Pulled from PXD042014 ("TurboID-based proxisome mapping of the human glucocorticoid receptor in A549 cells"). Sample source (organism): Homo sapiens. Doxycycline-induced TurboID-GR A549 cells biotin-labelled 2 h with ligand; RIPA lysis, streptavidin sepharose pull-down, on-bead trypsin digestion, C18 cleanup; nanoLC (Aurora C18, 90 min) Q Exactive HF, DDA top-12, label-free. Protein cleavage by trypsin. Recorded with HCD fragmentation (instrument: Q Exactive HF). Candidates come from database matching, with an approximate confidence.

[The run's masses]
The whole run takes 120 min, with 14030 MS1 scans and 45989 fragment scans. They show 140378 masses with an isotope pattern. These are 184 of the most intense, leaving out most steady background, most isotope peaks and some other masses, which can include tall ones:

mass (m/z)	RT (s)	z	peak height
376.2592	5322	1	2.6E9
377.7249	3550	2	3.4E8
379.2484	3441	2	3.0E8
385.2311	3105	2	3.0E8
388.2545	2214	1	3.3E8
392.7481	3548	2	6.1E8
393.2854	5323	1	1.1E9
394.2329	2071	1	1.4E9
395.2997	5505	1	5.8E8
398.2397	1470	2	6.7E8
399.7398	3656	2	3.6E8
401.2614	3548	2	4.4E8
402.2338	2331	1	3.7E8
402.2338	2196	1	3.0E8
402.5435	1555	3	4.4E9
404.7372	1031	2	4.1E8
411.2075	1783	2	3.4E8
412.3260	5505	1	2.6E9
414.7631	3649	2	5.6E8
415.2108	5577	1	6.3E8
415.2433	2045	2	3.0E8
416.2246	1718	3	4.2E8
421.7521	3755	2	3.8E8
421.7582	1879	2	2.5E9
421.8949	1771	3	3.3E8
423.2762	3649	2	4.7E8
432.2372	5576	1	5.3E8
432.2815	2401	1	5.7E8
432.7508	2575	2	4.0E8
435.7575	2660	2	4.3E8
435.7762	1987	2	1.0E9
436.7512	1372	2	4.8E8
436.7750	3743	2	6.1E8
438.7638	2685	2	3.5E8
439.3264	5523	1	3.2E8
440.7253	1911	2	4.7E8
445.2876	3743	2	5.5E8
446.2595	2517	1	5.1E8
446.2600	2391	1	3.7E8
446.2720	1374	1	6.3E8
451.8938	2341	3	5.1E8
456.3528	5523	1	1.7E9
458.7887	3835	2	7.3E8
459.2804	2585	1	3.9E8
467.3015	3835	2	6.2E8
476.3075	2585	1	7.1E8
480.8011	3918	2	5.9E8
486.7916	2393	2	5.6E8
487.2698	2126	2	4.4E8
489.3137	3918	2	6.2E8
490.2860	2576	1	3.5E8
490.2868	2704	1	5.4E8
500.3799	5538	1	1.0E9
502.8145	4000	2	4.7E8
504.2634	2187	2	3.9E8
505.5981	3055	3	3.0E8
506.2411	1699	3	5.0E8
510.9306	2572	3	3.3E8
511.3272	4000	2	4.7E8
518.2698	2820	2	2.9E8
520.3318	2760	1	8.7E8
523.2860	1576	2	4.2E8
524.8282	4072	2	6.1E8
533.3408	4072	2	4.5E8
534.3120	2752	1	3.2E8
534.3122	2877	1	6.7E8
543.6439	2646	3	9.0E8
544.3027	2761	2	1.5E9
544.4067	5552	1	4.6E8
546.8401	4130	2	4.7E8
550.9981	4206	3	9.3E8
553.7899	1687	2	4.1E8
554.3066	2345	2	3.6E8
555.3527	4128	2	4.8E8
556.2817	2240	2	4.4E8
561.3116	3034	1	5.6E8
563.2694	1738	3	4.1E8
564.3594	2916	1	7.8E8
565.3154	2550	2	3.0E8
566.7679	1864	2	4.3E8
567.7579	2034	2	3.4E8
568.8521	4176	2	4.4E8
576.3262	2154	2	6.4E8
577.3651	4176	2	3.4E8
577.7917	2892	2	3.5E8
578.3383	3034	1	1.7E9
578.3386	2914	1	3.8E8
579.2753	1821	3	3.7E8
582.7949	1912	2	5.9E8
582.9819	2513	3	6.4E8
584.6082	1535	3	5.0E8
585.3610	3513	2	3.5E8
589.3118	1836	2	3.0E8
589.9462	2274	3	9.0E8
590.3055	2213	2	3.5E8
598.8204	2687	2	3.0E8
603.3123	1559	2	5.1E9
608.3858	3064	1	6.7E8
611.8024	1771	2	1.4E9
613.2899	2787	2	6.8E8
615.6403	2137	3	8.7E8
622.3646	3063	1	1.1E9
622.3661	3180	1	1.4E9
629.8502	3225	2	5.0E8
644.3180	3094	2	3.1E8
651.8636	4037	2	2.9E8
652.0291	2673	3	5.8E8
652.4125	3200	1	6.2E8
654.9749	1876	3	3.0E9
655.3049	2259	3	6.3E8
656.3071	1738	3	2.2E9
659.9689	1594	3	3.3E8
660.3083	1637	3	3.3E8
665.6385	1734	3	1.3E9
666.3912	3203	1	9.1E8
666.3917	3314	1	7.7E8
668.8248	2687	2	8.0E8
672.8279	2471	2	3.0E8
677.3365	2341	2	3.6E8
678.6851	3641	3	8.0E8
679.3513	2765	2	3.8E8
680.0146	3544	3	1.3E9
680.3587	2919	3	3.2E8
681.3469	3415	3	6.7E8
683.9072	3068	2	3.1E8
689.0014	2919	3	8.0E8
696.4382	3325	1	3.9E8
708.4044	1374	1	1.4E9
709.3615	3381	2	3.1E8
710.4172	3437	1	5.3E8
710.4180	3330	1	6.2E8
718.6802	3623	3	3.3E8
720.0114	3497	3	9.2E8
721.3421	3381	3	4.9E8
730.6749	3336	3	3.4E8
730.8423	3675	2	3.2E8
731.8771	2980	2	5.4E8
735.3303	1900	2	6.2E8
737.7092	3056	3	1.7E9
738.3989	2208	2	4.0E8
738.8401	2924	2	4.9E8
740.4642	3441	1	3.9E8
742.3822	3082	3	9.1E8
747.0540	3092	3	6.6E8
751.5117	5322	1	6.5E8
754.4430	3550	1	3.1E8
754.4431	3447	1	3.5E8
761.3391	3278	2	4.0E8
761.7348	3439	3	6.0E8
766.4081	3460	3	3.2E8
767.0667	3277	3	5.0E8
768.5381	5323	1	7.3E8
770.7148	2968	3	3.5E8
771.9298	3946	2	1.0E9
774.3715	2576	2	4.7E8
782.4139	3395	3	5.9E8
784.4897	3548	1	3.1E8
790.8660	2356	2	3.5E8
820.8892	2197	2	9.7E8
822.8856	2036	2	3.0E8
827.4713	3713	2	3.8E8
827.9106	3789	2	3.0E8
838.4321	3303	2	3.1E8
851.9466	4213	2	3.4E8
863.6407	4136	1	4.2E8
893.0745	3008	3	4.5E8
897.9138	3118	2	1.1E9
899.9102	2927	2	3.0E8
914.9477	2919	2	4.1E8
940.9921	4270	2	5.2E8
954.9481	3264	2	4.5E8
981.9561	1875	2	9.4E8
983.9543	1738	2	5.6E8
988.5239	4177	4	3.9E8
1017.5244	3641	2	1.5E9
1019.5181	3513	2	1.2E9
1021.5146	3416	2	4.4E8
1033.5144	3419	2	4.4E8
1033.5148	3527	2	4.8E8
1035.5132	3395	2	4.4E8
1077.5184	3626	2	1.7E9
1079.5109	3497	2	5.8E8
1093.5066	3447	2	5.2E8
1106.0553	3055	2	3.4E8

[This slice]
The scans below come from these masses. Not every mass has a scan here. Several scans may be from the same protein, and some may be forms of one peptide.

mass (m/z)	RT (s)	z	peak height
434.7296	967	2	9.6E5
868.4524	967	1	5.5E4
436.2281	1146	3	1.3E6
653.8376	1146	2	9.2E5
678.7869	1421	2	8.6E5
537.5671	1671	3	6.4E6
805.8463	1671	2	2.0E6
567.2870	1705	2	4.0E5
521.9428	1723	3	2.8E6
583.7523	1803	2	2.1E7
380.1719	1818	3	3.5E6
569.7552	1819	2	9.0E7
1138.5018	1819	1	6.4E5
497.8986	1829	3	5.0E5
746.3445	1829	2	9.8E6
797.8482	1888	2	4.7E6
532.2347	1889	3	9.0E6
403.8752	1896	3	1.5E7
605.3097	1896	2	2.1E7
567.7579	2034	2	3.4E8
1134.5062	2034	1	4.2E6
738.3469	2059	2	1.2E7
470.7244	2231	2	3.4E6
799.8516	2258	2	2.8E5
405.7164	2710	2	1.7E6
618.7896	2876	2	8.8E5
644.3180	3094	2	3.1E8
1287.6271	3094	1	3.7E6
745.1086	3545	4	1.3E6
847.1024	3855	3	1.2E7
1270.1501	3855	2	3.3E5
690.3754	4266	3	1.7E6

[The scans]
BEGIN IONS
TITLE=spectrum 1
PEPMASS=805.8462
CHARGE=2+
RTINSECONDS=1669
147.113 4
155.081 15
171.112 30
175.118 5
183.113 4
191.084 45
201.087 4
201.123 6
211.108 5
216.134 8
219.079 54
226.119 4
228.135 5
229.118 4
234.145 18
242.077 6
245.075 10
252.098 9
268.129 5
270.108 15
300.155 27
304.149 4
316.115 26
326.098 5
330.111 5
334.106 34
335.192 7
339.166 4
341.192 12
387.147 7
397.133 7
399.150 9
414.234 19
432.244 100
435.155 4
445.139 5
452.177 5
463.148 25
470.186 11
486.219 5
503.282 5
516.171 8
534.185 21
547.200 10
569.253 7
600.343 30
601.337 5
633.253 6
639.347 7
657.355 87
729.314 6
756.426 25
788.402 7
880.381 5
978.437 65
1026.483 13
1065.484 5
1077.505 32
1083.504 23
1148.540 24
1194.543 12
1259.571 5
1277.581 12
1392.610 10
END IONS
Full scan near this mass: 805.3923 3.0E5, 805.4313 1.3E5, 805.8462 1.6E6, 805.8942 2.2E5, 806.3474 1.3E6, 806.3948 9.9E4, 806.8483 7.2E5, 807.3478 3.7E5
Matched peaks: 147.113 (y1 +K); 234.145 (y2 +S); 335.192 (y3 +T); 432.244 (y4 +P); 503.282 (y5 +A); 657.355 (y7 +GP); 756.426 (y8 +V); 978.437 (y9 +C[Cysteinyl]); 1077.505 (y10 +V); 1148.540 (y11 +A); 1277.581 (y12 +E); 1392.610 (y13 +D); 219.079 (b2 +M[Oxidation]A); 334.106 (b3 +D); 463.148 (b4 +E); 534.185 (b5 +A); 633.253 (b6 +V); 216.134 (y2-H2O); 414.234 (y4-H2O); 639.347 (y7-H2O); 1259.571 (y12-H2O); 155.081 (b2-CH4SO); 270.108 (b3-CH4SO); 399.150 (b4-CH4SO); 445.139 (b4-H2O); 470.186 (b5-CH4SO); 516.171 (b5-H2O); 569.253 (b6-CH4SO); 191.084 (a2); 435.155 (a4); 171.112 (internal AV); 201.087 (internal EA); 226.119 (internal GPA); 245.075 (internal DE); 300.155 (internal EAV); 316.115 (internal ADE); 387.147 (internal ADEA)
Peptide call: M[Oxidation]ADEAVC[Cysteinyl]VGPAPTSK [90%]

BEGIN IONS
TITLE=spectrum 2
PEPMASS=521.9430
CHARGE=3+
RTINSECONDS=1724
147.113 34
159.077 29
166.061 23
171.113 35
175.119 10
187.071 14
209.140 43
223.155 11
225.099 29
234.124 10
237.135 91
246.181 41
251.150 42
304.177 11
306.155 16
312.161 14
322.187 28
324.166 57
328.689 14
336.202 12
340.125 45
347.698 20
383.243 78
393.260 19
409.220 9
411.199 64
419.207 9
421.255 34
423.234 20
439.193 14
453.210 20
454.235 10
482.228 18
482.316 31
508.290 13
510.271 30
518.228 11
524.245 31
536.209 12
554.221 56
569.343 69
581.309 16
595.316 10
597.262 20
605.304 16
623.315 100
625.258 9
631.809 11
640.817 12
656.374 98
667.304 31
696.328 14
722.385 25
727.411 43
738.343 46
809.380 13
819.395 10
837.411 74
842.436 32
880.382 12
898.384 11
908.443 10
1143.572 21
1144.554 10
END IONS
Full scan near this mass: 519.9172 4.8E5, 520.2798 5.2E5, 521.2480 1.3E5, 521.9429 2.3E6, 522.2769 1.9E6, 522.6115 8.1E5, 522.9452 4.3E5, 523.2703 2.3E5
Matched peaks: 147.113 (y1 +K); 246.181 (y2 +V); 383.243 (y3 +H); 482.316 (y4 +V); 569.343 (y5 +S); 656.374 (y6 +S); 328.689 (y6++); 727.411 (y7 +A); 842.436 (y8 +D); 1143.572 (y11 +SDV); 640.817 (y12++ +H); 171.113 (b2 +VA); 421.255 (b4 +IH); 508.290 (b5 +S); 623.315 (b6 +D); 312.161 (b6++); 722.385 (b7 +V); 837.411 (b8 +D); 419.207 (b8++); 908.443 (b9 +A); 631.809 (y12-H2O++); 605.304 (b6-H2O); 819.395 (b8-H2O); 393.260 (a4); 595.316 (a6); 159.077 (internal AS); 187.071 (internal DA); 209.140 (internal VH-CO); 223.155 (internal IH-CO); 225.099 (internal HS); 237.135 (internal VH); 251.150 (internal IH); 306.155 (internal SVH-H2O); 322.187 (internal AIH); 324.166 (internal SVH); 336.202 (internal VHV); 340.125 (internal HSD); 409.220 (internal AIHS); 411.199 (internal SSVH); 423.234 (internal SVHV); 439.193 (internal HSDV); 453.210 (internal IHSD)
Peptide call: VAIHSDVDASSVHVK [99%]

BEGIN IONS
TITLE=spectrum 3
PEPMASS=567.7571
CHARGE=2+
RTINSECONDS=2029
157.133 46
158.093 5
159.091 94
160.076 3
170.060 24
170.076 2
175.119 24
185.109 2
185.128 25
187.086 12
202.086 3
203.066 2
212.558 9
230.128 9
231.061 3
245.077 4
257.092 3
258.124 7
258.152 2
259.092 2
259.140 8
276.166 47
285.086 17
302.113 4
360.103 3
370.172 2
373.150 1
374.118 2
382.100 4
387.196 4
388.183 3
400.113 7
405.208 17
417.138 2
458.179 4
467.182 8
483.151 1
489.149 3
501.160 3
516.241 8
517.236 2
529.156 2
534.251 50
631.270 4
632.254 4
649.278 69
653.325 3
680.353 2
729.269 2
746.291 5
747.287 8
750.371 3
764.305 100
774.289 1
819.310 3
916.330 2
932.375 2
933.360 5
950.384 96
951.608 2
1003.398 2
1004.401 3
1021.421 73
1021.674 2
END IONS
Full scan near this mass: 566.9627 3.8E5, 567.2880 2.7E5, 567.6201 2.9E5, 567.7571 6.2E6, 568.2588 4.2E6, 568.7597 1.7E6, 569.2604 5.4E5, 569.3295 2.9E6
Matched peaks: 175.119 (y1 +R); 276.166 (y2 +T); 405.208 (y3 +E); 534.251 (y4 +E); 649.278 (y5 +D); 764.305 (y6 +D); 950.384 (y7 +W); 1021.421 (y8 +A); 185.128 (b2 +IA); 158.093 (y1-NH3); 259.140 (y2-NH3); 387.196 (y3-H2O); 388.183 (y3-NH3); 516.241 (y4-H2O); 631.270 (y5-H2O); 632.254 (y5-NH3); 746.291 (y6-H2O); 932.375 (y7-H2O); 933.360 (y7-NH3); 467.182 (y7-NH3++); 1004.401 (y8-NH3); 157.133 (a2); 203.066 (internal DD-CO); 230.128 (internal AW-CO); 231.061 (internal DD); 245.077 (internal DE); 258.124 (internal AW); 259.092 (internal EE); 302.113 (internal WD); 360.103 (internal DDE); 373.150 (internal AWD); 374.118 (internal DEE); 417.138 (internal WDD); 489.149 (internal DDEE); 159.091 (imm W)
Peptide call: IAWDDEETR [99%]

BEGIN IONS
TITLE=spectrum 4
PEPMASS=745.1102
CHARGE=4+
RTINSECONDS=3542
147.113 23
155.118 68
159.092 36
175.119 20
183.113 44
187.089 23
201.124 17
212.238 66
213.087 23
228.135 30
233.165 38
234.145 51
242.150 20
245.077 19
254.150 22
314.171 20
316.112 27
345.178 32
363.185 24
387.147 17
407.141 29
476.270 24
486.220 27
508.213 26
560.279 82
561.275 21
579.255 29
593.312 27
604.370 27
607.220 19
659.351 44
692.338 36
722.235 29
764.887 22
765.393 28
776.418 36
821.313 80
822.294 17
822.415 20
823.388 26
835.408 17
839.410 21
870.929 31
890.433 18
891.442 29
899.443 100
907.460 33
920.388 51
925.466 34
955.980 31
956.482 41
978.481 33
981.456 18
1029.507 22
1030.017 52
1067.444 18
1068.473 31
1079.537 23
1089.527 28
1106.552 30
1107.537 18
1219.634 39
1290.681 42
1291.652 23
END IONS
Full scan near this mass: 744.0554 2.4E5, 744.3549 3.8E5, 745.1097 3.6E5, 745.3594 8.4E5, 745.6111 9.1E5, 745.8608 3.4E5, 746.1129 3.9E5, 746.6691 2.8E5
Matched peaks: 147.113 (y1 +K); 234.145 (y2 +S); 363.185 (y3 +E); 476.270 (y4 +I); 604.370 (y5 +K); 776.418 (y7 +GD); 907.460 (y8 +M); 978.481 (y9 +A); 1106.552 (y10 +Q); 1219.634 (y11 +I); 1290.681 (y12 +A); 764.887 (y14++ +TH); 822.415 (y15++ +D); 870.929 (y16++ +P); 899.443 (y17++ +G); 955.980 (y18++ +I); 1029.507 (y19++ +F); 407.141 (b3 +C[Cysteinyl]LA); 607.220 (b5 +AE); 722.235 (b6 +D); 821.313 (b7 +V); 920.388 (b8 +V); 1067.444 (b9 +F); 345.178 (y3-H2O); 890.433 (y8-NH3); 1089.527 (y10-NH3); 213.087 (internal PD); 242.150 (internal IQ); 245.077 (internal ED); 314.171 (internal DVV); 316.112 (internal AED); 387.147 (internal AAED); 765.393 (y14++ M+1); 956.482 (y18++ M+1); 1030.017 (y19++ M+1)
Peptide call: C[Cysteinyl]LAAEDVVFIGPDTHAIQAMGDKIESK [85%]; something else [15%]

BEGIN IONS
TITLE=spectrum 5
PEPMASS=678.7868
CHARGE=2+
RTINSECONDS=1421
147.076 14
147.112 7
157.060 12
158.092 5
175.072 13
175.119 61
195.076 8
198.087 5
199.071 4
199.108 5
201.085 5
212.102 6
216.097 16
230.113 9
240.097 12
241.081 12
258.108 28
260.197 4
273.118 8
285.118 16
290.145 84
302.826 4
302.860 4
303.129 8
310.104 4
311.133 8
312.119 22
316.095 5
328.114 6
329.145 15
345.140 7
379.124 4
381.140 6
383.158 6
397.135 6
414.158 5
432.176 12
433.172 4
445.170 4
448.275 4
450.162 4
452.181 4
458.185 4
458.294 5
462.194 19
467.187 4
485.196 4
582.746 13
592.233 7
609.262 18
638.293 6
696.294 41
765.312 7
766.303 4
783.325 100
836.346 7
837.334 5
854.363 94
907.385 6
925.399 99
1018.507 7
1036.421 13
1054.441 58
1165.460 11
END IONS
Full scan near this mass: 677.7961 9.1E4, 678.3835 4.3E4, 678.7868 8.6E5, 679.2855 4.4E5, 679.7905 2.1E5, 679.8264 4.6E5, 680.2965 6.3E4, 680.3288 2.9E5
Matched peaks: 175.119 (y1 +R); 290.145 (y2 +D); 462.194 (y4 +GD); 609.262 (y5 +F); 696.294 (y6 +S); 783.325 (y7 +S); 854.363 (y8 +A); 925.399 (y9 +A); 1054.441 (y10 +E); 175.072 (b2 +SS); 303.129 (b3 +Q); 432.176 (b4 +E); 158.092 (y1-NH3); 273.118 (y2-NH3); 445.170 (y4-NH3); 592.233 (y5-NH3); 765.312 (y7-H2O); 766.303 (y7-NH3); 383.158 (y7-H2O++); 836.346 (y8-H2O); 837.334 (y8-NH3); 907.385 (y9-H2O); 582.746 (y11-H2O++); 157.060 (b2-H2O); 285.118 (b3-H2O); 414.158 (b4-H2O); 485.196 (b5-H2O); 147.076 (a2); 198.087 (internal SQ-H2O); 201.085 (internal EA); 212.102 (internal AAS-H2O); 216.097 (internal SQ); 230.113 (internal AAS); 240.097 (internal QE-H2O); 258.108 (internal QE); 311.133 (internal QEA-H2O); 329.145 (internal QEA); 345.140 (internal SQE)
Peptide call: SSQEAASSFGDDR [99%]

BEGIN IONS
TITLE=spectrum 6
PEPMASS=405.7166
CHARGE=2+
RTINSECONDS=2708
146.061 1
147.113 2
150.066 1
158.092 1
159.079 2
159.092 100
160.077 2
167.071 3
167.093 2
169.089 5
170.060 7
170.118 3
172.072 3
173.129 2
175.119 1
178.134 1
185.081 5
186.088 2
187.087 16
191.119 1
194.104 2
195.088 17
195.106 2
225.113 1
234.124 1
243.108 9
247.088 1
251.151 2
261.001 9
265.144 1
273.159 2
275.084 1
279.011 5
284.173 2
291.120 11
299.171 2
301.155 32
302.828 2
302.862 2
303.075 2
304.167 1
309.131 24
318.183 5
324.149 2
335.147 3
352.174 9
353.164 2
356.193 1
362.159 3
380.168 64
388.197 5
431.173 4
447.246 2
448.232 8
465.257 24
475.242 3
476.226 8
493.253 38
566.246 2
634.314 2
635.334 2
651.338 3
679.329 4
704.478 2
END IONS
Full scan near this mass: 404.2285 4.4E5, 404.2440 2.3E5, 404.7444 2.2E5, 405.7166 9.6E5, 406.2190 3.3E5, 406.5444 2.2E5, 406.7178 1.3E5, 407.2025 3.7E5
Matched peaks: 318.183 (y2 +WL); 195.088 (b2 +HG); 309.131 (b3 +N); 380.168 (b4 +A); 493.253 (b5 +L); 679.329 (b6 +W); 291.120 (b3-H2O); 362.159 (b4-H2O); 475.242 (b5-H2O); 476.226 (b5-NH3); 167.093 (a2); 352.174 (a4); 465.257 (a5); 651.338 (a6); 158.092 (internal NA-CO); 172.072 (internal GN); 186.088 (internal NA); 243.108 (internal GNA); 299.171 (internal NAL); 356.193 (internal GNAL); 159.092 (imm W)
Peptide call: HGNALWL [95%]

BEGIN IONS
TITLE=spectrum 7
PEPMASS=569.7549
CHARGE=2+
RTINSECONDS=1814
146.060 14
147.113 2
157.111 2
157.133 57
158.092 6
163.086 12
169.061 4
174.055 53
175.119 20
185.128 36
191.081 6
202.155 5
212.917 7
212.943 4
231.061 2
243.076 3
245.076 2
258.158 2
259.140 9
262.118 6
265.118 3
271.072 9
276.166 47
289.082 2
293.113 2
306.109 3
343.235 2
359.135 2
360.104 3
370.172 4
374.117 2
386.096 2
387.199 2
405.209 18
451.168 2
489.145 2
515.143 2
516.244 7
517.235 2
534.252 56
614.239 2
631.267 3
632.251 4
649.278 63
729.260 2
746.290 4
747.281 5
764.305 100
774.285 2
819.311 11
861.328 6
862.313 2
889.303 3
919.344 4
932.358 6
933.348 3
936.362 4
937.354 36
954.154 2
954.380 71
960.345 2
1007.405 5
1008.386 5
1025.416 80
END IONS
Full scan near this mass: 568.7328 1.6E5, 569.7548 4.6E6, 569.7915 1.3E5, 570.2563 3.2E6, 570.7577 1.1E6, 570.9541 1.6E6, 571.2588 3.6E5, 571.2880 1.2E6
Relative to scan 3, this peptide measures about 4.00 Da heavier. Recurring here: that scan's b2, y1, y2, y3, y4, y5 and y6. Shifted by that mass: scan 3's y7 to 954.380, y8 to 1025.416.
Matched peaks: 175.119 (y1 +R); 276.166 (y2 +T); 405.209 (y3 +E); 534.252 (y4 +E); 649.278 (y5 +D); 764.305 (y6 +D); 954.380 (y7 +W[Trp->Kynurenin]); 1025.416 (y8 +A); 185.128 (b2 +IA); 158.092 (y1-NH3); 258.158 (y2-H2O); 259.140 (y2-NH3); 387.199 (y3-H2O); 516.244 (y4-H2O); 631.267 (y5-H2O); 632.251 (y5-NH3); 746.290 (y6-H2O); 747.281 (y6-NH3); 936.362 (y7-H2O); 937.354 (y7-NH3); 1007.405 (y8-H2O); 1008.386 (y8-NH3); 157.133 (a2); 231.061 (internal DD); 245.076 (internal DE); 262.118 (internal AW[Trp->Kynurenin]); 306.109 (internal W[Trp->Kynurenin]D); 360.104 (internal DDE); 374.117 (internal DEE); 489.145 (internal DDEE)
Peptide call: IAW[Trp->Kynurenin]DDEETR [90%]

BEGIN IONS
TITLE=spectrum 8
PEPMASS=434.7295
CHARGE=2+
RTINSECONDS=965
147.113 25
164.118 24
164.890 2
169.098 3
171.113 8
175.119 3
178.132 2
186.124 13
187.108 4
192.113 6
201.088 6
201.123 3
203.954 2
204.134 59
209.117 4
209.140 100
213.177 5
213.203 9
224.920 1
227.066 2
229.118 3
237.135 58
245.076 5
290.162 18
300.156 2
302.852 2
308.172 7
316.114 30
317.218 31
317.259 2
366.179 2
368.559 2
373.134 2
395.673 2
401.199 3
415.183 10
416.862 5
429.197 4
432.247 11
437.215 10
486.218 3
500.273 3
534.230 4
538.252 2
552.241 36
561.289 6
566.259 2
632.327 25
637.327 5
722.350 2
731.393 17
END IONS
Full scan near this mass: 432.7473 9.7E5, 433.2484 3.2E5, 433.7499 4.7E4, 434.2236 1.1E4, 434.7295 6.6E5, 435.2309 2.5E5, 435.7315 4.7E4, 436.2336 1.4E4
Matched peaks: 147.113 (y1 +K); 204.134 (y2 +G); 317.218 (y3 +L); 432.247 (y4 +D); 561.289 (y5 +E); 632.327 (y6 +A); 731.393 (y7 +V); 237.135 (b2 +HV); 308.172 (b3 +A); 437.215 (b4 +E); 552.241 (b5 +D); 722.350 (b7 +LG); 186.124 (y2-H2O); 187.108 (y2-NH3); 290.162 (b3-H2O); 534.230 (b5-H2O); 209.140 (a2); 171.113 (internal VA); 201.088 (internal AE); 201.123 (internal DL-CO); 227.066 (internal ED-H2O); 229.118 (internal DL); 245.076 (internal ED); 300.156 (internal VAE); 316.114 (internal AED); 415.183 (internal VAED); 429.197 (internal AEDL)
Peptide call: HVAEDLGK [99%]

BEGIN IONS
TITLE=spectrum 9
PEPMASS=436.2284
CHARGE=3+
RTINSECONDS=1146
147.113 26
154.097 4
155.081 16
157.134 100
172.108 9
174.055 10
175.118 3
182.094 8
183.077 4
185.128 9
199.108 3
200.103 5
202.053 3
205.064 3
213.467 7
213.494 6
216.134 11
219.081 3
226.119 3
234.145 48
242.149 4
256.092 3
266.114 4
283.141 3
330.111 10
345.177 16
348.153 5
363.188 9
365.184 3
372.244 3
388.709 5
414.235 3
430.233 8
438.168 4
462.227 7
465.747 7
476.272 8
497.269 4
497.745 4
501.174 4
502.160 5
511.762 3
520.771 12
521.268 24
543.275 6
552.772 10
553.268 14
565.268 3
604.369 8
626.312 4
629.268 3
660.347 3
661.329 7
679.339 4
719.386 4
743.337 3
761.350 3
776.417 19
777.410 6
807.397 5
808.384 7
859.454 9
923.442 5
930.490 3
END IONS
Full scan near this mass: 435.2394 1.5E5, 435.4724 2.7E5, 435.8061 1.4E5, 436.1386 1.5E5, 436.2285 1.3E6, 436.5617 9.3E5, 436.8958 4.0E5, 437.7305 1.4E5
Relative to scan 4, this peptide measures about 1670.75 Da lighter. Shared peaks include scan 4's y1, y2, y3, y4, y5 and y7.
Matched peaks: 147.113 (y1 +K); 234.145 (y2 +S); 363.188 (y3 +E); 476.272 (y4 +I); 604.369 (y5 +K); 719.386 (y6 +D); 776.417 (y7 +G); 388.709 (y7++); 923.442 (y8 +M[Oxidation]); 462.227 (y8++); 497.745 (y9++ +A); 185.128 (b2 +AI); 216.134 (y2-H2O); 345.177 (y3-H2O); 859.454 (y8-CH4SO); 430.233 (y8-CH4SO++); 930.490 (y9-CH4SO); 465.747 (y9-CH4SO++); 552.772 (y10-H2O++); 553.268 (y10-NH3++); 157.134 (a2); 172.108 (internal QA-CO); 200.103 (internal QA); 205.064 (internal M[Oxidation]G); 219.081 (internal AM[Oxidation]); 242.149 (internal IQ); 414.235 (internal GDKI)
Peptide call: AIQAM[Oxidation]GDKIESK [99%]

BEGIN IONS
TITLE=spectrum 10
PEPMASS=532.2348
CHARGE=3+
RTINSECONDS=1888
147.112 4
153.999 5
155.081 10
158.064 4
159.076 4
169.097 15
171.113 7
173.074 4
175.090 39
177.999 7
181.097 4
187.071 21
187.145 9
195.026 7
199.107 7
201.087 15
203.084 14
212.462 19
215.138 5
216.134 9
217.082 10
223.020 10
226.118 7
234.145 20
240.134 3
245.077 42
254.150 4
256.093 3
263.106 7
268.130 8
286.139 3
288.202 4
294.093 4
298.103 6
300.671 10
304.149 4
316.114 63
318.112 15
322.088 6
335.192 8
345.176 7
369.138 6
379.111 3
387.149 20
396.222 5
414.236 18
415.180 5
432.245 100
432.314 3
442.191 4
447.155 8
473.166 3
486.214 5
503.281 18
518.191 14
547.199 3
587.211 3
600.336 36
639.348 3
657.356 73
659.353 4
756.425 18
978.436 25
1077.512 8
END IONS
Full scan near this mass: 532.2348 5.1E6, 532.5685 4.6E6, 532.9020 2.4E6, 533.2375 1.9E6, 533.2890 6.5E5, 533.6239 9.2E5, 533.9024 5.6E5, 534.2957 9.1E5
Compared with scan 1, the neutral mass is about 16.00 Da lighter. Shared peaks include that scan's y2, y3, y4, y5, y7, y8, y9 and y10. Moved by the same mass: that scan's b2 to 203.084, b3 to 318.112, b4 to 447.155, b5 to 518.191.
Matched peaks: 147.112 (y1 +K); 234.145 (y2 +S); 335.192 (y3 +T); 432.245 (y4 +P); 503.281 (y5 +A); 600.336 (y6 +P); 300.671 (y6++); 657.356 (y7 +G); 756.425 (y8 +V); 978.436 (y9 +C[Cysteinyl]); 1077.512 (y10 +V); 203.084 (b2 +MA); 318.112 (b3 +D); 447.155 (b4 +E); 518.191 (b5 +A); 216.134 (y2-H2O); 414.236 (y4-H2O); 639.348 (y7-H2O); 175.090 (a2); 155.081 (internal GP); 159.076 (internal AD-CO); 169.097 (internal PA); 171.113 (internal AV); 181.097 (internal PT-H2O); 187.071 (internal AD); 199.107 (internal PT); 201.087 (internal EA); 217.082 (internal DE-CO); 226.118 (internal GPA); 245.077 (internal DE); 254.150 (internal VGP); 268.130 (internal PTS-H2O); 286.139 (internal PTS); 294.093 (internal VC[Cysteinyl]-CO); 298.103 (internal ADE-H2O); 316.114 (internal ADE); 322.088 (internal VC[Cysteinyl]); 379.111 (internal C[Cysteinyl]VG); 387.149 (internal ADEA); 415.180 (internal DEAV)
Peptide call: MADEAVC[Cysteinyl]VGPAPTSK [90%]

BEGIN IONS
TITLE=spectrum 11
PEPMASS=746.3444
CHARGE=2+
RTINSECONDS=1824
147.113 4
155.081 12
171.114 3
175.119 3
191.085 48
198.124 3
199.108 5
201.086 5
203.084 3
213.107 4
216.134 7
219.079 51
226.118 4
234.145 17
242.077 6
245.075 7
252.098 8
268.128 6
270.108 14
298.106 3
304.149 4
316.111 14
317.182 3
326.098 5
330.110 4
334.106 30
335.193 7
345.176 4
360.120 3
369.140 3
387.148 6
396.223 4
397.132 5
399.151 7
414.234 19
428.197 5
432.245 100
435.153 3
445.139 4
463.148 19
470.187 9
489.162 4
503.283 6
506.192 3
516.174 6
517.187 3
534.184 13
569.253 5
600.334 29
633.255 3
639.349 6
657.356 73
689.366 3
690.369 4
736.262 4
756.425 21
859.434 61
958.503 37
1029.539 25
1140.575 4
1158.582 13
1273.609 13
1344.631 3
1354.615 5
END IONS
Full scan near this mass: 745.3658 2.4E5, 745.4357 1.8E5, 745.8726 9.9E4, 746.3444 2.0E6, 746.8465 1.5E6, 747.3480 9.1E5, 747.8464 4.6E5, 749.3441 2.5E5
Relative to scan 1, the neutral mass is about 119.00 Da lighter. The peaks in common include that scan's b6, y1, y2, y3, y4, y5, y7 and y8. Shifted by that mass: that scan's y9 to 859.434, y10 to 958.503, y11 to 1029.539, y12 to 1158.582, y13 to 1273.609.
Matched peaks: 147.113 (y1 +K); 234.145 (y2 +S); 335.193 (y3 +T); 432.245 (y4 +P); 503.283 (y5 +A); 600.334 (y6 +P); 657.356 (y7 +G); 756.425 (y8 +V); 859.434 (y9 +C); 958.503 (y10 +V); 1029.539 (y11 +A); 1158.582 (y12 +E); 1273.609 (y13 +D); 219.079 (b2 +M[Oxidation]A); 334.106 (b3 +D); 463.148 (b4 +E); 534.184 (b5 +A); 633.255 (b6 +V); 736.262 (b7 +C); 216.134 (y2-H2O); 317.182 (y3-H2O); 414.234 (y4-H2O); 639.349 (y7-H2O); 1140.575 (y12-H2O); 155.081 (b2-CH4SO); 270.108 (b3-CH4SO); 399.151 (b4-CH4SO); 445.139 (b4-H2O); 470.187 (b5-CH4SO); 516.174 (b5-H2O); 569.253 (b6-CH4SO); 191.085 (a2); 435.153 (a4); 506.192 (a5); 171.114 (internal AV); 199.108 (internal PT); 201.086 (internal EA); 203.084 (internal VC); 226.118 (internal GPA); 245.075 (internal DE); 387.148 (internal ADEA)
Peptide call: M[Oxidation]ADEAVCVGPAPTSK [99%]

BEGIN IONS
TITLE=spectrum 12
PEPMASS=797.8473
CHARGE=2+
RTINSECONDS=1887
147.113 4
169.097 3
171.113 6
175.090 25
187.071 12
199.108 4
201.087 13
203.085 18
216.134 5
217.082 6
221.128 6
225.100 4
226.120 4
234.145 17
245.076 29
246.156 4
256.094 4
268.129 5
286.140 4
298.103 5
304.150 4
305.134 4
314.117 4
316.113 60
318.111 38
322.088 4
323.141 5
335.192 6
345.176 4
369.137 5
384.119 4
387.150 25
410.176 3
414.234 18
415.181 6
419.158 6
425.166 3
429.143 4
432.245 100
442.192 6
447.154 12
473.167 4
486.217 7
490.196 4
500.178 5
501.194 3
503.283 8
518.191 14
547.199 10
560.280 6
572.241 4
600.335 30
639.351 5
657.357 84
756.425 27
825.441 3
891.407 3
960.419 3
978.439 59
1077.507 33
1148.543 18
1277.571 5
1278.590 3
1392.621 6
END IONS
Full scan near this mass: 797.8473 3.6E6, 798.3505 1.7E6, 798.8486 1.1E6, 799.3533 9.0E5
Same neutral mass as scan 10, at another charge and at about the same time. The peaks in common include scan 10's y3, y4, y5, y6, y7, y8, y9 and y10.
Matched peaks: 147.113 (y1 +K); 234.145 (y2 +S); 335.192 (y3 +T); 432.245 (y4 +P); 503.283 (y5 +A); 600.335 (y6 +P); 657.357 (y7 +G); 756.425 (y8 +V); 978.439 (y9 +C[Cysteinyl]); 1077.507 (y10 +V); 1148.543 (y11 +A); 1392.621 (y13 +DE); 203.085 (b2 +MA); 318.111 (b3 +D); 447.154 (b4 +E); 518.191 (b5 +A); 216.134 (y2-H2O); 414.234 (y4-H2O); 639.351 (y7-H2O); 960.419 (y9-H2O); 429.143 (b4-H2O); 500.178 (b5-H2O); 175.090 (a2); 419.158 (a4); 490.196 (a5); 169.097 (internal PA); 171.113 (internal AV); 187.071 (internal AD); 199.108 (internal PT); 201.087 (internal EA); 217.082 (internal DE-CO); 226.120 (internal GPA); 245.076 (internal DE); 268.129 (internal PTS-H2O); 286.140 (internal PTS); 298.103 (internal ADE-H2O); 316.113 (internal ADE); 322.088 (internal VC[Cysteinyl]); 387.150 (internal ADEA); 415.181 (internal DEAV)
Peptide call: MADEAVC[Cysteinyl]VGPAPTSK [90%]

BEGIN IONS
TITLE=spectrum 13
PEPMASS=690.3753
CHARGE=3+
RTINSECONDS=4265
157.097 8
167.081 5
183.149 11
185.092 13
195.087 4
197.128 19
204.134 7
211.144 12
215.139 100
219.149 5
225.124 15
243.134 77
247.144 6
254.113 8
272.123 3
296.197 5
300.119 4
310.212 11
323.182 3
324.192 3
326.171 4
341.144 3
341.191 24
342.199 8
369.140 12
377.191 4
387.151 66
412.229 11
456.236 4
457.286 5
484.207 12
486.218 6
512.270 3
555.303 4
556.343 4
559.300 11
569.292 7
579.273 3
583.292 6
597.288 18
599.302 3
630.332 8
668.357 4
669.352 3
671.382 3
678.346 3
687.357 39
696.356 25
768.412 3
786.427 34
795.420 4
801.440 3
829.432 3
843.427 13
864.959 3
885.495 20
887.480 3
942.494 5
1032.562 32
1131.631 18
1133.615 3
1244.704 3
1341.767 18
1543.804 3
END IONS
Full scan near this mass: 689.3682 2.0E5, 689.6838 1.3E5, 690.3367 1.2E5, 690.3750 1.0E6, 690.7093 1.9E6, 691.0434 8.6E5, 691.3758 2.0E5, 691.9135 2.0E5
Matched peaks: 204.134 (y2 +GK); 341.191 (y3 +H); 412.229 (y4 +A); 559.300 (y5 +F); 630.332 (y6 +A); 687.357 (y7 +G); 786.427 (y8 +V); 885.495 (y9 +V); 1032.562 (y10 +F); 1131.631 (y11 +V); 1244.704 (y12 +I); 1341.767 (y13 +P); 671.382 (y13++); 1543.804 (y15 +SD); 243.134 (b2 +EL); 342.199 (b3 +V); 323.182 (y3-H2O); 225.124 (b2-H2O); 324.192 (b3-H2O); 215.139 (a2); 157.097 (internal VG); 167.081 (internal PS-H2O); 183.149 (internal PI-CO); 185.092 (internal PS); 195.087 (internal HG); 197.128 (internal VP); 211.144 (internal PI); 219.149 (internal VF-CO); 247.144 (internal VF); 254.113 (internal PSS-H2O); 272.123 (internal PSS); 300.119 (internal SDP); 310.212 (internal LVP); 326.171 (internal DPI); 387.151 (internal PSSD); 484.207 (internal PSSDP); 597.288 (internal PSSDPI)
Peptide call: ELVPSSDPIVFVVGAFAHGK [99%]

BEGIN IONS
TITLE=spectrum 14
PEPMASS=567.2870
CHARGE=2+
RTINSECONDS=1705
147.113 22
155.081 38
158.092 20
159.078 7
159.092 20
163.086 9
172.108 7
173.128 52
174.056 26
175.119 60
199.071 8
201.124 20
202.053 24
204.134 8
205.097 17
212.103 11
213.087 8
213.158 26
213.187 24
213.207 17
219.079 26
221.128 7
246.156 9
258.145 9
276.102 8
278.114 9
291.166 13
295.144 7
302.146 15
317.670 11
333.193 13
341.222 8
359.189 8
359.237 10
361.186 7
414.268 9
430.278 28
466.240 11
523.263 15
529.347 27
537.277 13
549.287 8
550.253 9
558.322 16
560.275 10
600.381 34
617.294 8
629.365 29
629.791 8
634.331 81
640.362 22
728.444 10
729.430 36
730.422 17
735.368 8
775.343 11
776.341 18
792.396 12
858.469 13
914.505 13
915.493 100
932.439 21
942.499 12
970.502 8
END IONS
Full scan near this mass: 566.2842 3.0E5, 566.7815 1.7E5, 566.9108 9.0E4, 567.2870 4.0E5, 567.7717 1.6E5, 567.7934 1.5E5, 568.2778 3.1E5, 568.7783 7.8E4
Matched peaks: 175.119 (y1 +R); 246.156 (y2 +A); 359.237 (y3 +L); 430.278 (y4 +A); 529.347 (y5 +V); 600.381 (y6 +A); 729.430 (y7 +Q[Deamidated]); 858.469 (y8 +E); 915.493 (y9 +G); 219.079 (b2 +AM[Oxidation]); 276.102 (b3 +G); 775.343 (b8); 158.092 (y1-NH3); 523.263 (y10-NH3++); 155.081 (b2-CH4SO); 212.103 (b3-CH4SO)
Peptide call: AM[Oxidation]GEQ[Deamidated]AVALAR [99%]

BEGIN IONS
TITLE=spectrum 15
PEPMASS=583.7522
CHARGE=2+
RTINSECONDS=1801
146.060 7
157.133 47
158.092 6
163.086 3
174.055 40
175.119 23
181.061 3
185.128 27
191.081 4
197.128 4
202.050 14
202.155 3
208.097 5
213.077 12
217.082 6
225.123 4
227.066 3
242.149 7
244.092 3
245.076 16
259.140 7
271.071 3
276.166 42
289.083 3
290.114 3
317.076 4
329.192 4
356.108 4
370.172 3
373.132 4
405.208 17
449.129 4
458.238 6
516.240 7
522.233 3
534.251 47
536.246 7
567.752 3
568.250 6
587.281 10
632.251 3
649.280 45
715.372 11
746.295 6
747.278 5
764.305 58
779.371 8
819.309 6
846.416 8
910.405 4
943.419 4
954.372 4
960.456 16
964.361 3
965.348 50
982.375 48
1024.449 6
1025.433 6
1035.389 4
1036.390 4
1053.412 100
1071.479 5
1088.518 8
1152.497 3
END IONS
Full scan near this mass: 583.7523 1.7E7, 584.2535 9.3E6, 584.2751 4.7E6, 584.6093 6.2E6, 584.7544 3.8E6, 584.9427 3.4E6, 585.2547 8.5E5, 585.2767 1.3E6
Compared with scan 3, this peptide measures about 31.99 Da heavier. Recurring here: that scan's b2, y1, y2, y3, y4, y5 and y6. Moved by the same mass: that scan's y7 to 982.375, y8 to 1053.412.
Matched peaks: 175.119 (y1 +R); 276.166 (y2 +T); 405.208 (y3 +E); 534.251 (y4 +E); 649.280 (y5 +D); 764.305 (y6 +D); 982.375 (y7 +W[Dioxidation]); 1053.412 (y8 +A); 185.128 (b2 +IA); 158.092 (y1-NH3); 259.140 (y2-NH3); 516.240 (y4-H2O); 632.251 (y5-NH3); 746.295 (y6-H2O); 747.278 (y6-NH3); 964.361 (y7-H2O); 965.348 (y7-NH3); 1036.390 (y8-NH3); 157.133 (a2); 217.082 (internal DE-CO); 227.066 (internal DE-H2O); 245.076 (internal DE); 290.114 (internal AW[Dioxidation]); 449.129 (internal W[Dioxidation]DD)
Peptide call: IAW[Dioxidation]DDEETR [90%]

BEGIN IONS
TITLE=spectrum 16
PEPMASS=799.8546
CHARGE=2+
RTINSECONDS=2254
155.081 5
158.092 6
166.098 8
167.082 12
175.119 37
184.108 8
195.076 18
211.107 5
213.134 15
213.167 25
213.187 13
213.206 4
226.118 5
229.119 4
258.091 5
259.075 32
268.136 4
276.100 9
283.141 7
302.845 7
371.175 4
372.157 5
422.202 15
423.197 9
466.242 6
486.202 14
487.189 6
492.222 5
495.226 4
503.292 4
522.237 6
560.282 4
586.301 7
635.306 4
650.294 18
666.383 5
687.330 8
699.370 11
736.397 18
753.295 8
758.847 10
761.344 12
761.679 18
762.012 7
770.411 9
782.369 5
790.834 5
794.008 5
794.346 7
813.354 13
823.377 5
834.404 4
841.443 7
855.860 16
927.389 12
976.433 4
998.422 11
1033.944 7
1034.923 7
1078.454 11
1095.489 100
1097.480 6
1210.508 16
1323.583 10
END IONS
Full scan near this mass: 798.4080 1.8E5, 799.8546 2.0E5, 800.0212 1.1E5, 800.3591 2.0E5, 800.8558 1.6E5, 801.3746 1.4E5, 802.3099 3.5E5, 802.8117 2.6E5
Matched peaks: 175.119 (y1 +R); 492.222 (y4 +GME); 650.294 (y6 +GT); 813.354 (y7 +Y); 927.389 (y8 +N); 998.422 (y9 +A); 1095.489 (y10 +P); 1210.508 (y11 +D); 1323.583 (y12 +L); 276.100 (b2 +QM[Oxidation]); 158.092 (y1-NH3); 1078.454 (y10-NH3); 258.091 (b2-H2O); 259.075 (b2-NH3); 371.175 (b3-H2O); 372.157 (b3-NH3); 486.202 (b4-H2O); 487.189 (b4-NH3); 790.834 (p-H2O++); 229.119 (internal LD); 283.141 (internal PAN)
Peptide call: QM[Oxidation]LDPANYGTGMER [99%]

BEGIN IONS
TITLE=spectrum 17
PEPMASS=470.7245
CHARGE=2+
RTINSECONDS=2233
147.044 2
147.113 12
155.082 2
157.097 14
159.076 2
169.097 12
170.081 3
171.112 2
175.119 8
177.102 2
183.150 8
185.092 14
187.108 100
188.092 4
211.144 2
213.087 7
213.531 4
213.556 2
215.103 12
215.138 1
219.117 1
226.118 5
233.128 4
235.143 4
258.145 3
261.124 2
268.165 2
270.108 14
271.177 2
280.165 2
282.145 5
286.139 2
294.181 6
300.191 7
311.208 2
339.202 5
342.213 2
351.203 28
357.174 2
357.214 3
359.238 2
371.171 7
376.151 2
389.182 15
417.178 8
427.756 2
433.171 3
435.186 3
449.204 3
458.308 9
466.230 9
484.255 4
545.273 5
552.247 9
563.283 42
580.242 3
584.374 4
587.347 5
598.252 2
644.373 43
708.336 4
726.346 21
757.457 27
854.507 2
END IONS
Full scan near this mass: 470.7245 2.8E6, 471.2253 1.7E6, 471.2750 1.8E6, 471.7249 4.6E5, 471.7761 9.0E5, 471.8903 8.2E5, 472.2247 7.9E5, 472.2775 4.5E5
Matched peaks: 147.113 (y1 +K); 294.181 (y2 +F); 351.203 (y3 +G); 466.230 (y4 +D); 563.283 (y5 +P); 282.145 (y5++); 726.346 (y6 +Y); 215.103 (b2 +DV); 449.204 (y4-NH3); 545.273 (y5-H2O); 708.336 (y6-H2O); 187.108 (a2); 185.092 (internal PD-CO); 213.087 (internal PD); 233.128 (internal YP-CO); 261.124 (internal YP); 270.108 (internal PDG); 376.151 (internal YPD); 417.178 (internal PDGF); 433.171 (internal YPDG)
Peptide call: DVYPDGFK [99%]

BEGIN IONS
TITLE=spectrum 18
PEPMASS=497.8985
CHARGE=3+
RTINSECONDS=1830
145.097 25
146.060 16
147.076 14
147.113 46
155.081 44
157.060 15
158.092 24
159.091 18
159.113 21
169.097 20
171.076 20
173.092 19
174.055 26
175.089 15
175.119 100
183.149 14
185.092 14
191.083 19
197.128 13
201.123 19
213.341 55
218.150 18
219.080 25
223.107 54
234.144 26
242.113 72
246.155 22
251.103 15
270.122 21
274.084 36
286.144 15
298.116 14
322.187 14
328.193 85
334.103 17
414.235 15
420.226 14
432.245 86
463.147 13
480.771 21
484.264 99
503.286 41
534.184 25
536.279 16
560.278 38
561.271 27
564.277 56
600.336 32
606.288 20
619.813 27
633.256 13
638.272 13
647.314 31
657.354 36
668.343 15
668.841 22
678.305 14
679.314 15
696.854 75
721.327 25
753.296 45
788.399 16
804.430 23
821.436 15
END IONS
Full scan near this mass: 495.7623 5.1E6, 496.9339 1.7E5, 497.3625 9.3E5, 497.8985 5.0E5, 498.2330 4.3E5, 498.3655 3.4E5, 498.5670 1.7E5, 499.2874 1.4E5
The same neutral mass as scan 11, in a different charge state and at about the same time. Recurring here: scan 11's b5, b6, y1, y2, y4, y5, y6 and y7.
Matched peaks: 147.113 (y1 +K); 234.144 (y2 +S); 432.245 (y4 +PT); 503.286 (y5 +A); 600.336 (y6 +P); 657.354 (y7 +G); 219.080 (b2 +M[Oxidation]A); 334.103 (b3 +D); 463.147 (b4 +E); 534.184 (b5 +A); 633.256 (b6 +V); 414.235 (y4-H2O); 155.081 (b2-CH4SO); 191.083 (a2)
Peptide call: M[Oxidation]ADEAVCVGPAPTSK [99%]

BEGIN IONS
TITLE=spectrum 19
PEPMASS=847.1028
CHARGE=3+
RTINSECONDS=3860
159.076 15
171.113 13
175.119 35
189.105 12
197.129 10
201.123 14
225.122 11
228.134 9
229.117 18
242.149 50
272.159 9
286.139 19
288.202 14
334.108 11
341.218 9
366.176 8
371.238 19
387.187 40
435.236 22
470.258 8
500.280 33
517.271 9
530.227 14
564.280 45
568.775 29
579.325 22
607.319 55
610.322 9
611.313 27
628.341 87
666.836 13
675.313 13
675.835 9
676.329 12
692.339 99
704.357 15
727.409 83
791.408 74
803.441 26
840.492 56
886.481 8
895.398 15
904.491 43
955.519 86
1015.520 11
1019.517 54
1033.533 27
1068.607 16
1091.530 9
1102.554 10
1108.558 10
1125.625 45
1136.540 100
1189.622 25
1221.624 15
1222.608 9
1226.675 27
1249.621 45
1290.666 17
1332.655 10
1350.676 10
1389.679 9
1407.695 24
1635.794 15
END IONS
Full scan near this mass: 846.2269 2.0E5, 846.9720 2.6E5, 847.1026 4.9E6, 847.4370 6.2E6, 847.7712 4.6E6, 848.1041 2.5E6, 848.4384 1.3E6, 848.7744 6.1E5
Matched peaks: 175.119 (y1 +R); 288.202 (y2 +I); 435.236 (y3 +M[Oxidation]); 564.280 (y4 +E); 692.339 (y5 +Q); 791.408 (y6 +V); 1019.517 (y8 +DL); 1189.622 (y10 +GL); 1290.666 (y11 +T); 242.149 (b2 +LQ); 341.218 (b3 +V); 470.258 (b4 +E); 607.319 (b5 +H); 803.441 (b7 +PV); 904.491 (b8 +T); 1033.533 (b9 +E); 517.271 (b9++); 1136.540 (b10 +C); 568.775 (b10++); 1249.621 (b11 +I); 1350.676 (b12 +T); 675.835 (b12++); 1407.695 (b13 +G); 704.357 (b13++); 1635.794 (b15 +LD); 371.238 (y3-CH4SO); 500.280 (y4-CH4SO); 628.341 (y5-CH4SO); 675.313 (y5-NH3); 727.409 (y6-CH4SO); 840.492 (y7-CH4SO); 955.519 (y8-CH4SO); 1068.607 (y9-CH4SO); 1125.625 (y10-CH4SO); 1226.675 (y11-CH4SO); 1091.530 (y19-NH3++); 225.122 (b2-NH3); 886.481 (b8-H2O); 1015.520 (b9-H2O); 1332.655 (b12-H2O); 666.836 (b12-H2O++); 1389.679 (b13-H2O); 579.325 (a5); 1221.624 (a11); 159.076 (internal TG); 171.113 (internal GL); 197.129 (internal PV); 201.123 (internal VT); 228.134 (internal QV); 229.117 (internal VE); 272.159 (internal ITG); 286.139 (internal GLD); 334.108 (internal TEC); 366.176 (internal VEH); 387.187 (internal TGLD); 530.227 (internal PVTEC)
Peptide call: LQVEHPVTECITGLDLVQEM[Oxidation]IR [99%]

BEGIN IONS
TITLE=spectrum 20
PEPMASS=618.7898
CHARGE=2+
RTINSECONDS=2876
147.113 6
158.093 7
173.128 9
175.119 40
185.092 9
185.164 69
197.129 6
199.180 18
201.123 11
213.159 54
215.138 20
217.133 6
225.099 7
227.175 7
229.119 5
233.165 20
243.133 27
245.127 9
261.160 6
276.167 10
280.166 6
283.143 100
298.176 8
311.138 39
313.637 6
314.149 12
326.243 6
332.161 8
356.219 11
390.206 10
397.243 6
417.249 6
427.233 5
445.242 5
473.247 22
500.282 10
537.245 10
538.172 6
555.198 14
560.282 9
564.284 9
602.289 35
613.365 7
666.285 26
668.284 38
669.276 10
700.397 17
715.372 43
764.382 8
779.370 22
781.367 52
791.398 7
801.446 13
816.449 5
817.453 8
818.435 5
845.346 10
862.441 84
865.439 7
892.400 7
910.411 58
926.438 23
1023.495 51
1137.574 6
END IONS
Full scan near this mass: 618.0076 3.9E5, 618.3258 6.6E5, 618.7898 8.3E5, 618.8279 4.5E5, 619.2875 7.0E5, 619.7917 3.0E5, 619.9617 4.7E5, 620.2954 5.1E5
Matched peaks: 175.119 (y1 +R); 276.167 (y2 +T); 390.206 (y3 +N); 537.245 (y4 +M[Oxidation]); 666.285 (y5 +E); 779.370 (y6 +L); 926.438 (y7 +F); 311.138 (b2 +FY); 158.093 (y1-NH3); 473.247 (y4-CH4SO); 602.289 (y5-CH4SO); 715.372 (y6-CH4SO); 862.441 (y7-CH4SO); 283.143 (a2)
Peptide call: FYFLEM[Oxidation]NTR [99%]

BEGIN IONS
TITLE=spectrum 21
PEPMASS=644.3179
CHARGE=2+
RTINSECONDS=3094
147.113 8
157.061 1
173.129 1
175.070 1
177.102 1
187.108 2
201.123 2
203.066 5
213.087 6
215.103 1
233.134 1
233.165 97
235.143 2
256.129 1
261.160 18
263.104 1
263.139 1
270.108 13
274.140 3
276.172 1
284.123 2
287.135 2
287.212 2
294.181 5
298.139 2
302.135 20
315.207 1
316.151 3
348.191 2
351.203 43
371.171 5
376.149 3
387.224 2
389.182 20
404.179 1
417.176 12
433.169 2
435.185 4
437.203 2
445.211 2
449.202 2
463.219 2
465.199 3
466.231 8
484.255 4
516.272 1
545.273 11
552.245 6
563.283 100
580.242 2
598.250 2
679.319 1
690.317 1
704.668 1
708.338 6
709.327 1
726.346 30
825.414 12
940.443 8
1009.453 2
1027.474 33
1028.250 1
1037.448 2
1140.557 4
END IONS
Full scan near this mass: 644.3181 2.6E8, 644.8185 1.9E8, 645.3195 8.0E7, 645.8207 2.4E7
Against scan 17, the neutral mass is about 347.19 Da heavier. Recurring here: that scan's y1, y2, y3, y4, y5 and y6.
Matched peaks: 147.113 (y1 +K); 294.181 (y2 +F); 351.203 (y3 +G); 466.231 (y4 +D); 563.283 (y5 +P); 726.346 (y6 +Y); 825.414 (y7 +V); 940.443 (y8 +D); 1027.474 (y9 +S); 1140.557 (y10 +L); 261.160 (b2 +FL); 348.191 (b3 +S); 463.219 (b4 +D); 276.172 (y2-H2O); 449.202 (y4-NH3); 545.273 (y5-H2O); 708.338 (y6-H2O); 1009.453 (y9-H2O); 445.211 (b4-H2O); 233.165 (a2); 173.129 (internal LS-CO); 175.070 (internal SD-CO); 187.108 (internal DV-CO); 201.123 (internal LS); 203.066 (internal SD); 213.087 (internal PD); 215.103 (internal DV); 235.143 (internal VY-CO); 263.139 (internal VY); 270.108 (internal PDG); 284.123 (internal SDV-H2O); 298.139 (internal LSD-H2O); 302.135 (internal SDV); 316.151 (internal LSD); 376.149 (internal YPD); 417.176 (internal PDGF); 433.169 (internal YPDG); 465.199 (internal SDVY)
Peptide call: FLSDVYPDGFK [99%]

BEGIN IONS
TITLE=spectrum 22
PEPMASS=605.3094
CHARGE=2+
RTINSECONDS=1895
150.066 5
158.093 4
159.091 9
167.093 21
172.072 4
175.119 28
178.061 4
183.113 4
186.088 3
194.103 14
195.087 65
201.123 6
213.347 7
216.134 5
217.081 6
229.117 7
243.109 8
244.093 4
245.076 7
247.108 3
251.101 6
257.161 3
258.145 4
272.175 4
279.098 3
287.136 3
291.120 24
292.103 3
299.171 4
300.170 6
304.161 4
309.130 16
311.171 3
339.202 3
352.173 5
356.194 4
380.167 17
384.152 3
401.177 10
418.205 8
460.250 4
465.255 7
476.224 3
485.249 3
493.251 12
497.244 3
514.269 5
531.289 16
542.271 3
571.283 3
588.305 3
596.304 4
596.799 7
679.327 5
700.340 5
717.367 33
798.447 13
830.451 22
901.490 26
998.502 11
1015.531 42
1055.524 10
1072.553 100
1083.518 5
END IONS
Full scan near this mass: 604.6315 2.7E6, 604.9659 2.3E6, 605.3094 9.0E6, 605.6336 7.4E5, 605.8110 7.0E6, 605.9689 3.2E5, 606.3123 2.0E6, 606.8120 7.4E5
Compared with scan 6, the neutral mass is about 399.19 Da heavier. The peaks in common include that scan's b2, b3, b4, b5 and b6. Shifted by that mass: scan 6's y2 to 717.367 (y5 here).
Matched peaks: 175.119 (y1 +R); 304.161 (y2 +E); 418.205 (y3 +N); 531.289 (y4 +L); 717.367 (y5 +W); 830.451 (y6 +L); 901.490 (y7 +A); 1015.531 (y8 +N); 1072.553 (y9 +G); 195.087 (b2 +HG); 309.130 (b3 +N); 380.167 (b4 +A); 493.251 (b5 +L); 679.327 (b6 +W); 158.093 (y1-NH3); 287.136 (y2-NH3); 401.177 (y3-NH3); 700.340 (y5-NH3); 998.502 (y8-NH3); 1055.524 (y9-NH3); 291.120 (b3-H2O); 292.103 (b3-NH3); 476.224 (b5-NH3); 167.093 (a2); 352.173 (a4); 465.255 (a5); 596.304 (p-H2O++); 596.799 (p-NH3++); 172.072 (internal GN); 186.088 (internal NA); 243.109 (internal GNA); 244.093 (internal NE); 272.175 (internal LW-CO); 299.171 (internal NAL); 300.170 (internal LW); 356.194 (internal GNAL); 485.249 (internal NALW); 159.091 (imm W)
Peptide call: HGNALWLNER [99%]

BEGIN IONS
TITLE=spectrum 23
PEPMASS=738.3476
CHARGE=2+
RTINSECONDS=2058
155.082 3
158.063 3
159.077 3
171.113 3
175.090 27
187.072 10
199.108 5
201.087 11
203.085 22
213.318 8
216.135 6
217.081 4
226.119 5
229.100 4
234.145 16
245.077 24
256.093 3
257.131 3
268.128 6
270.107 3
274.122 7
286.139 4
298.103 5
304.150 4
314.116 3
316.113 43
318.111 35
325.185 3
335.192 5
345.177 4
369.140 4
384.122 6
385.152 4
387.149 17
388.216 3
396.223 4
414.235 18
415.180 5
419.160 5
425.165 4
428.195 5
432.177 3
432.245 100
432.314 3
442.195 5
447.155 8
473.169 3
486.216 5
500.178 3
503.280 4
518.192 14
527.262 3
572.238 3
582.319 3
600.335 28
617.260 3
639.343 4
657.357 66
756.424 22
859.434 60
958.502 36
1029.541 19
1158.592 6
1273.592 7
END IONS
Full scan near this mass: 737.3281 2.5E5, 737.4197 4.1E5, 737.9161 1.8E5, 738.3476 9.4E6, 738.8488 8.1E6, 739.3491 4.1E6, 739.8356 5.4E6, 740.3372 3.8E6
Relative to scan 18, this peptide measures about 15.99 Da lighter. Recurring here: that scan's y2, y4, y5, y6 and y7. Shifted by that mass: that scan's b2 to 203.085, b3 to 318.111, b4 to 447.155, b5 to 518.192, b6 to 617.260.
Matched peaks: 234.145 (y2 +SK); 335.192 (y3 +T); 432.245 (y4 +P); 503.280 (y5 +A); 600.335 (y6 +P); 657.357 (y7 +G); 756.424 (y8 +V); 859.434 (y9 +C); 958.502 (y10 +V); 1029.541 (y11 +A); 1158.592 (y12 +E); 203.085 (b2 +MA); 318.111 (b3 +D); 447.155 (b4 +E); 518.192 (b5 +A); 617.260 (b6 +V); 216.135 (y2-H2O); 414.235 (y4-H2O); 582.319 (y6-H2O); 639.343 (y7-H2O); 500.178 (b5-H2O); 175.090 (a2); 419.160 (a4); 155.082 (internal GP); 159.077 (internal AD-CO); 171.113 (internal AV); 187.072 (internal AD); 199.108 (internal PT); 201.087 (internal EA); 217.081 (internal DE-CO); 226.119 (internal GPA); 245.077 (internal DE); 268.128 (internal PTS-H2O); 274.122 (internal AVC); 286.139 (internal PTS); 298.103 (internal ADE-H2O); 316.113 (internal ADE); 325.185 (internal VGPA); 387.149 (internal ADEA); 415.180 (internal DEAV)
Peptide call: MADEAVCVGPAPTSK [99%]

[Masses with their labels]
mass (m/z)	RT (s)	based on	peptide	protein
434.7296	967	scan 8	HVAEDLGK	HADHA
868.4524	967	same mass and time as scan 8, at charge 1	HVAEDLGK	HADHA
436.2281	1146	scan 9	AIQAM[Oxidation]GDKIESK	PCCA
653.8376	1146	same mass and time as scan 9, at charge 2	AIQAM[Oxidation]GDKIESK	PCCA
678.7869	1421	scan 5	SSQEAASSFGDDR	PCCA
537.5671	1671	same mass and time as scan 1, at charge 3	M[Oxidation]ADEAVC[Cysteinyl]VGPAPTSK	PCCA
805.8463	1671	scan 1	M[Oxidation]ADEAVC[Cysteinyl]VGPAPTSK	PCCA
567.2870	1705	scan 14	AM[Oxidation]GEQ[Deamidated]AVALAR	PCCA
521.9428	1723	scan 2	VAIHSDVDASSVHVK	PCCA
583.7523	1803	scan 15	IAW[Dioxidation]DDEETR	PCCA
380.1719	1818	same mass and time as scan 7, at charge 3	IAW[Trp->Kynurenin]DDEETR	PCCA
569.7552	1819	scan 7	IAW[Trp->Kynurenin]DDEETR	PCCA
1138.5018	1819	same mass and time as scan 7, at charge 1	IAW[Trp->Kynurenin]DDEETR	PCCA
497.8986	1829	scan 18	M[Oxidation]ADEAVCVGPAPTSK	PCCA
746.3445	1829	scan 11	M[Oxidation]ADEAVCVGPAPTSK	PCCA
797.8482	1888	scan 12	MADEAVC[Cysteinyl]VGPAPTSK	PCCA
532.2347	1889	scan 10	MADEAVC[Cysteinyl]VGPAPTSK	PCCA
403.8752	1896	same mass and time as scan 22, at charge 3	HGNALWLNER	PCCA
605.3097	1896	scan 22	HGNALWLNER	PCCA
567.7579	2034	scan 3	IAWDDEETR	PCCA
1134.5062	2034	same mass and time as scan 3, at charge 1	IAWDDEETR	PCCA
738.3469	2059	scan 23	MADEAVCVGPAPTSK	PCCA
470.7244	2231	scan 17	DVYPDGFK	PCCA
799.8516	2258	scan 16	QM[Oxidation]LDPANYGTGMER	MKI67
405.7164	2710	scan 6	HGNALWL	PCCA
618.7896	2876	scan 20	FYFLEM[Oxidation]NTR	PCCA
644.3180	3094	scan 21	FLSDVYPDGFK	PCCA
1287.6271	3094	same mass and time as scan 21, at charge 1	FLSDVYPDGFK	PCCA
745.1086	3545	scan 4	C[Cysteinyl]LAAEDVVFIGPDTHAIQAMGDKIESK	PCCA
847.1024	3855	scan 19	LQVEHPVTECITGLDLVQEM[Oxidation]IR	PCCA
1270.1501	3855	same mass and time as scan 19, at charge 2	LQVEHPVTECITGLDLVQEM[Oxidation]IR	PCCA
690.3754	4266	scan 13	ELVPSSDPIVFVVGAFAHGK	EMG1

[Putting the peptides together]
- Scans 1, 2, 3, 4, 5, 6, 7, 9, 10, 11, 12, 14, 15, 17, 18, 19, 20, 21, 22 and 23: 13 peptides of Propionyl-CoA carboxylase alpha chain, mitochondrial (PCCA, P05165). These scans cover residues 90-119, 155-181, 231-239, 245-257, 279-288, 315-325, 345-375 and 503-513 of its 728 residues.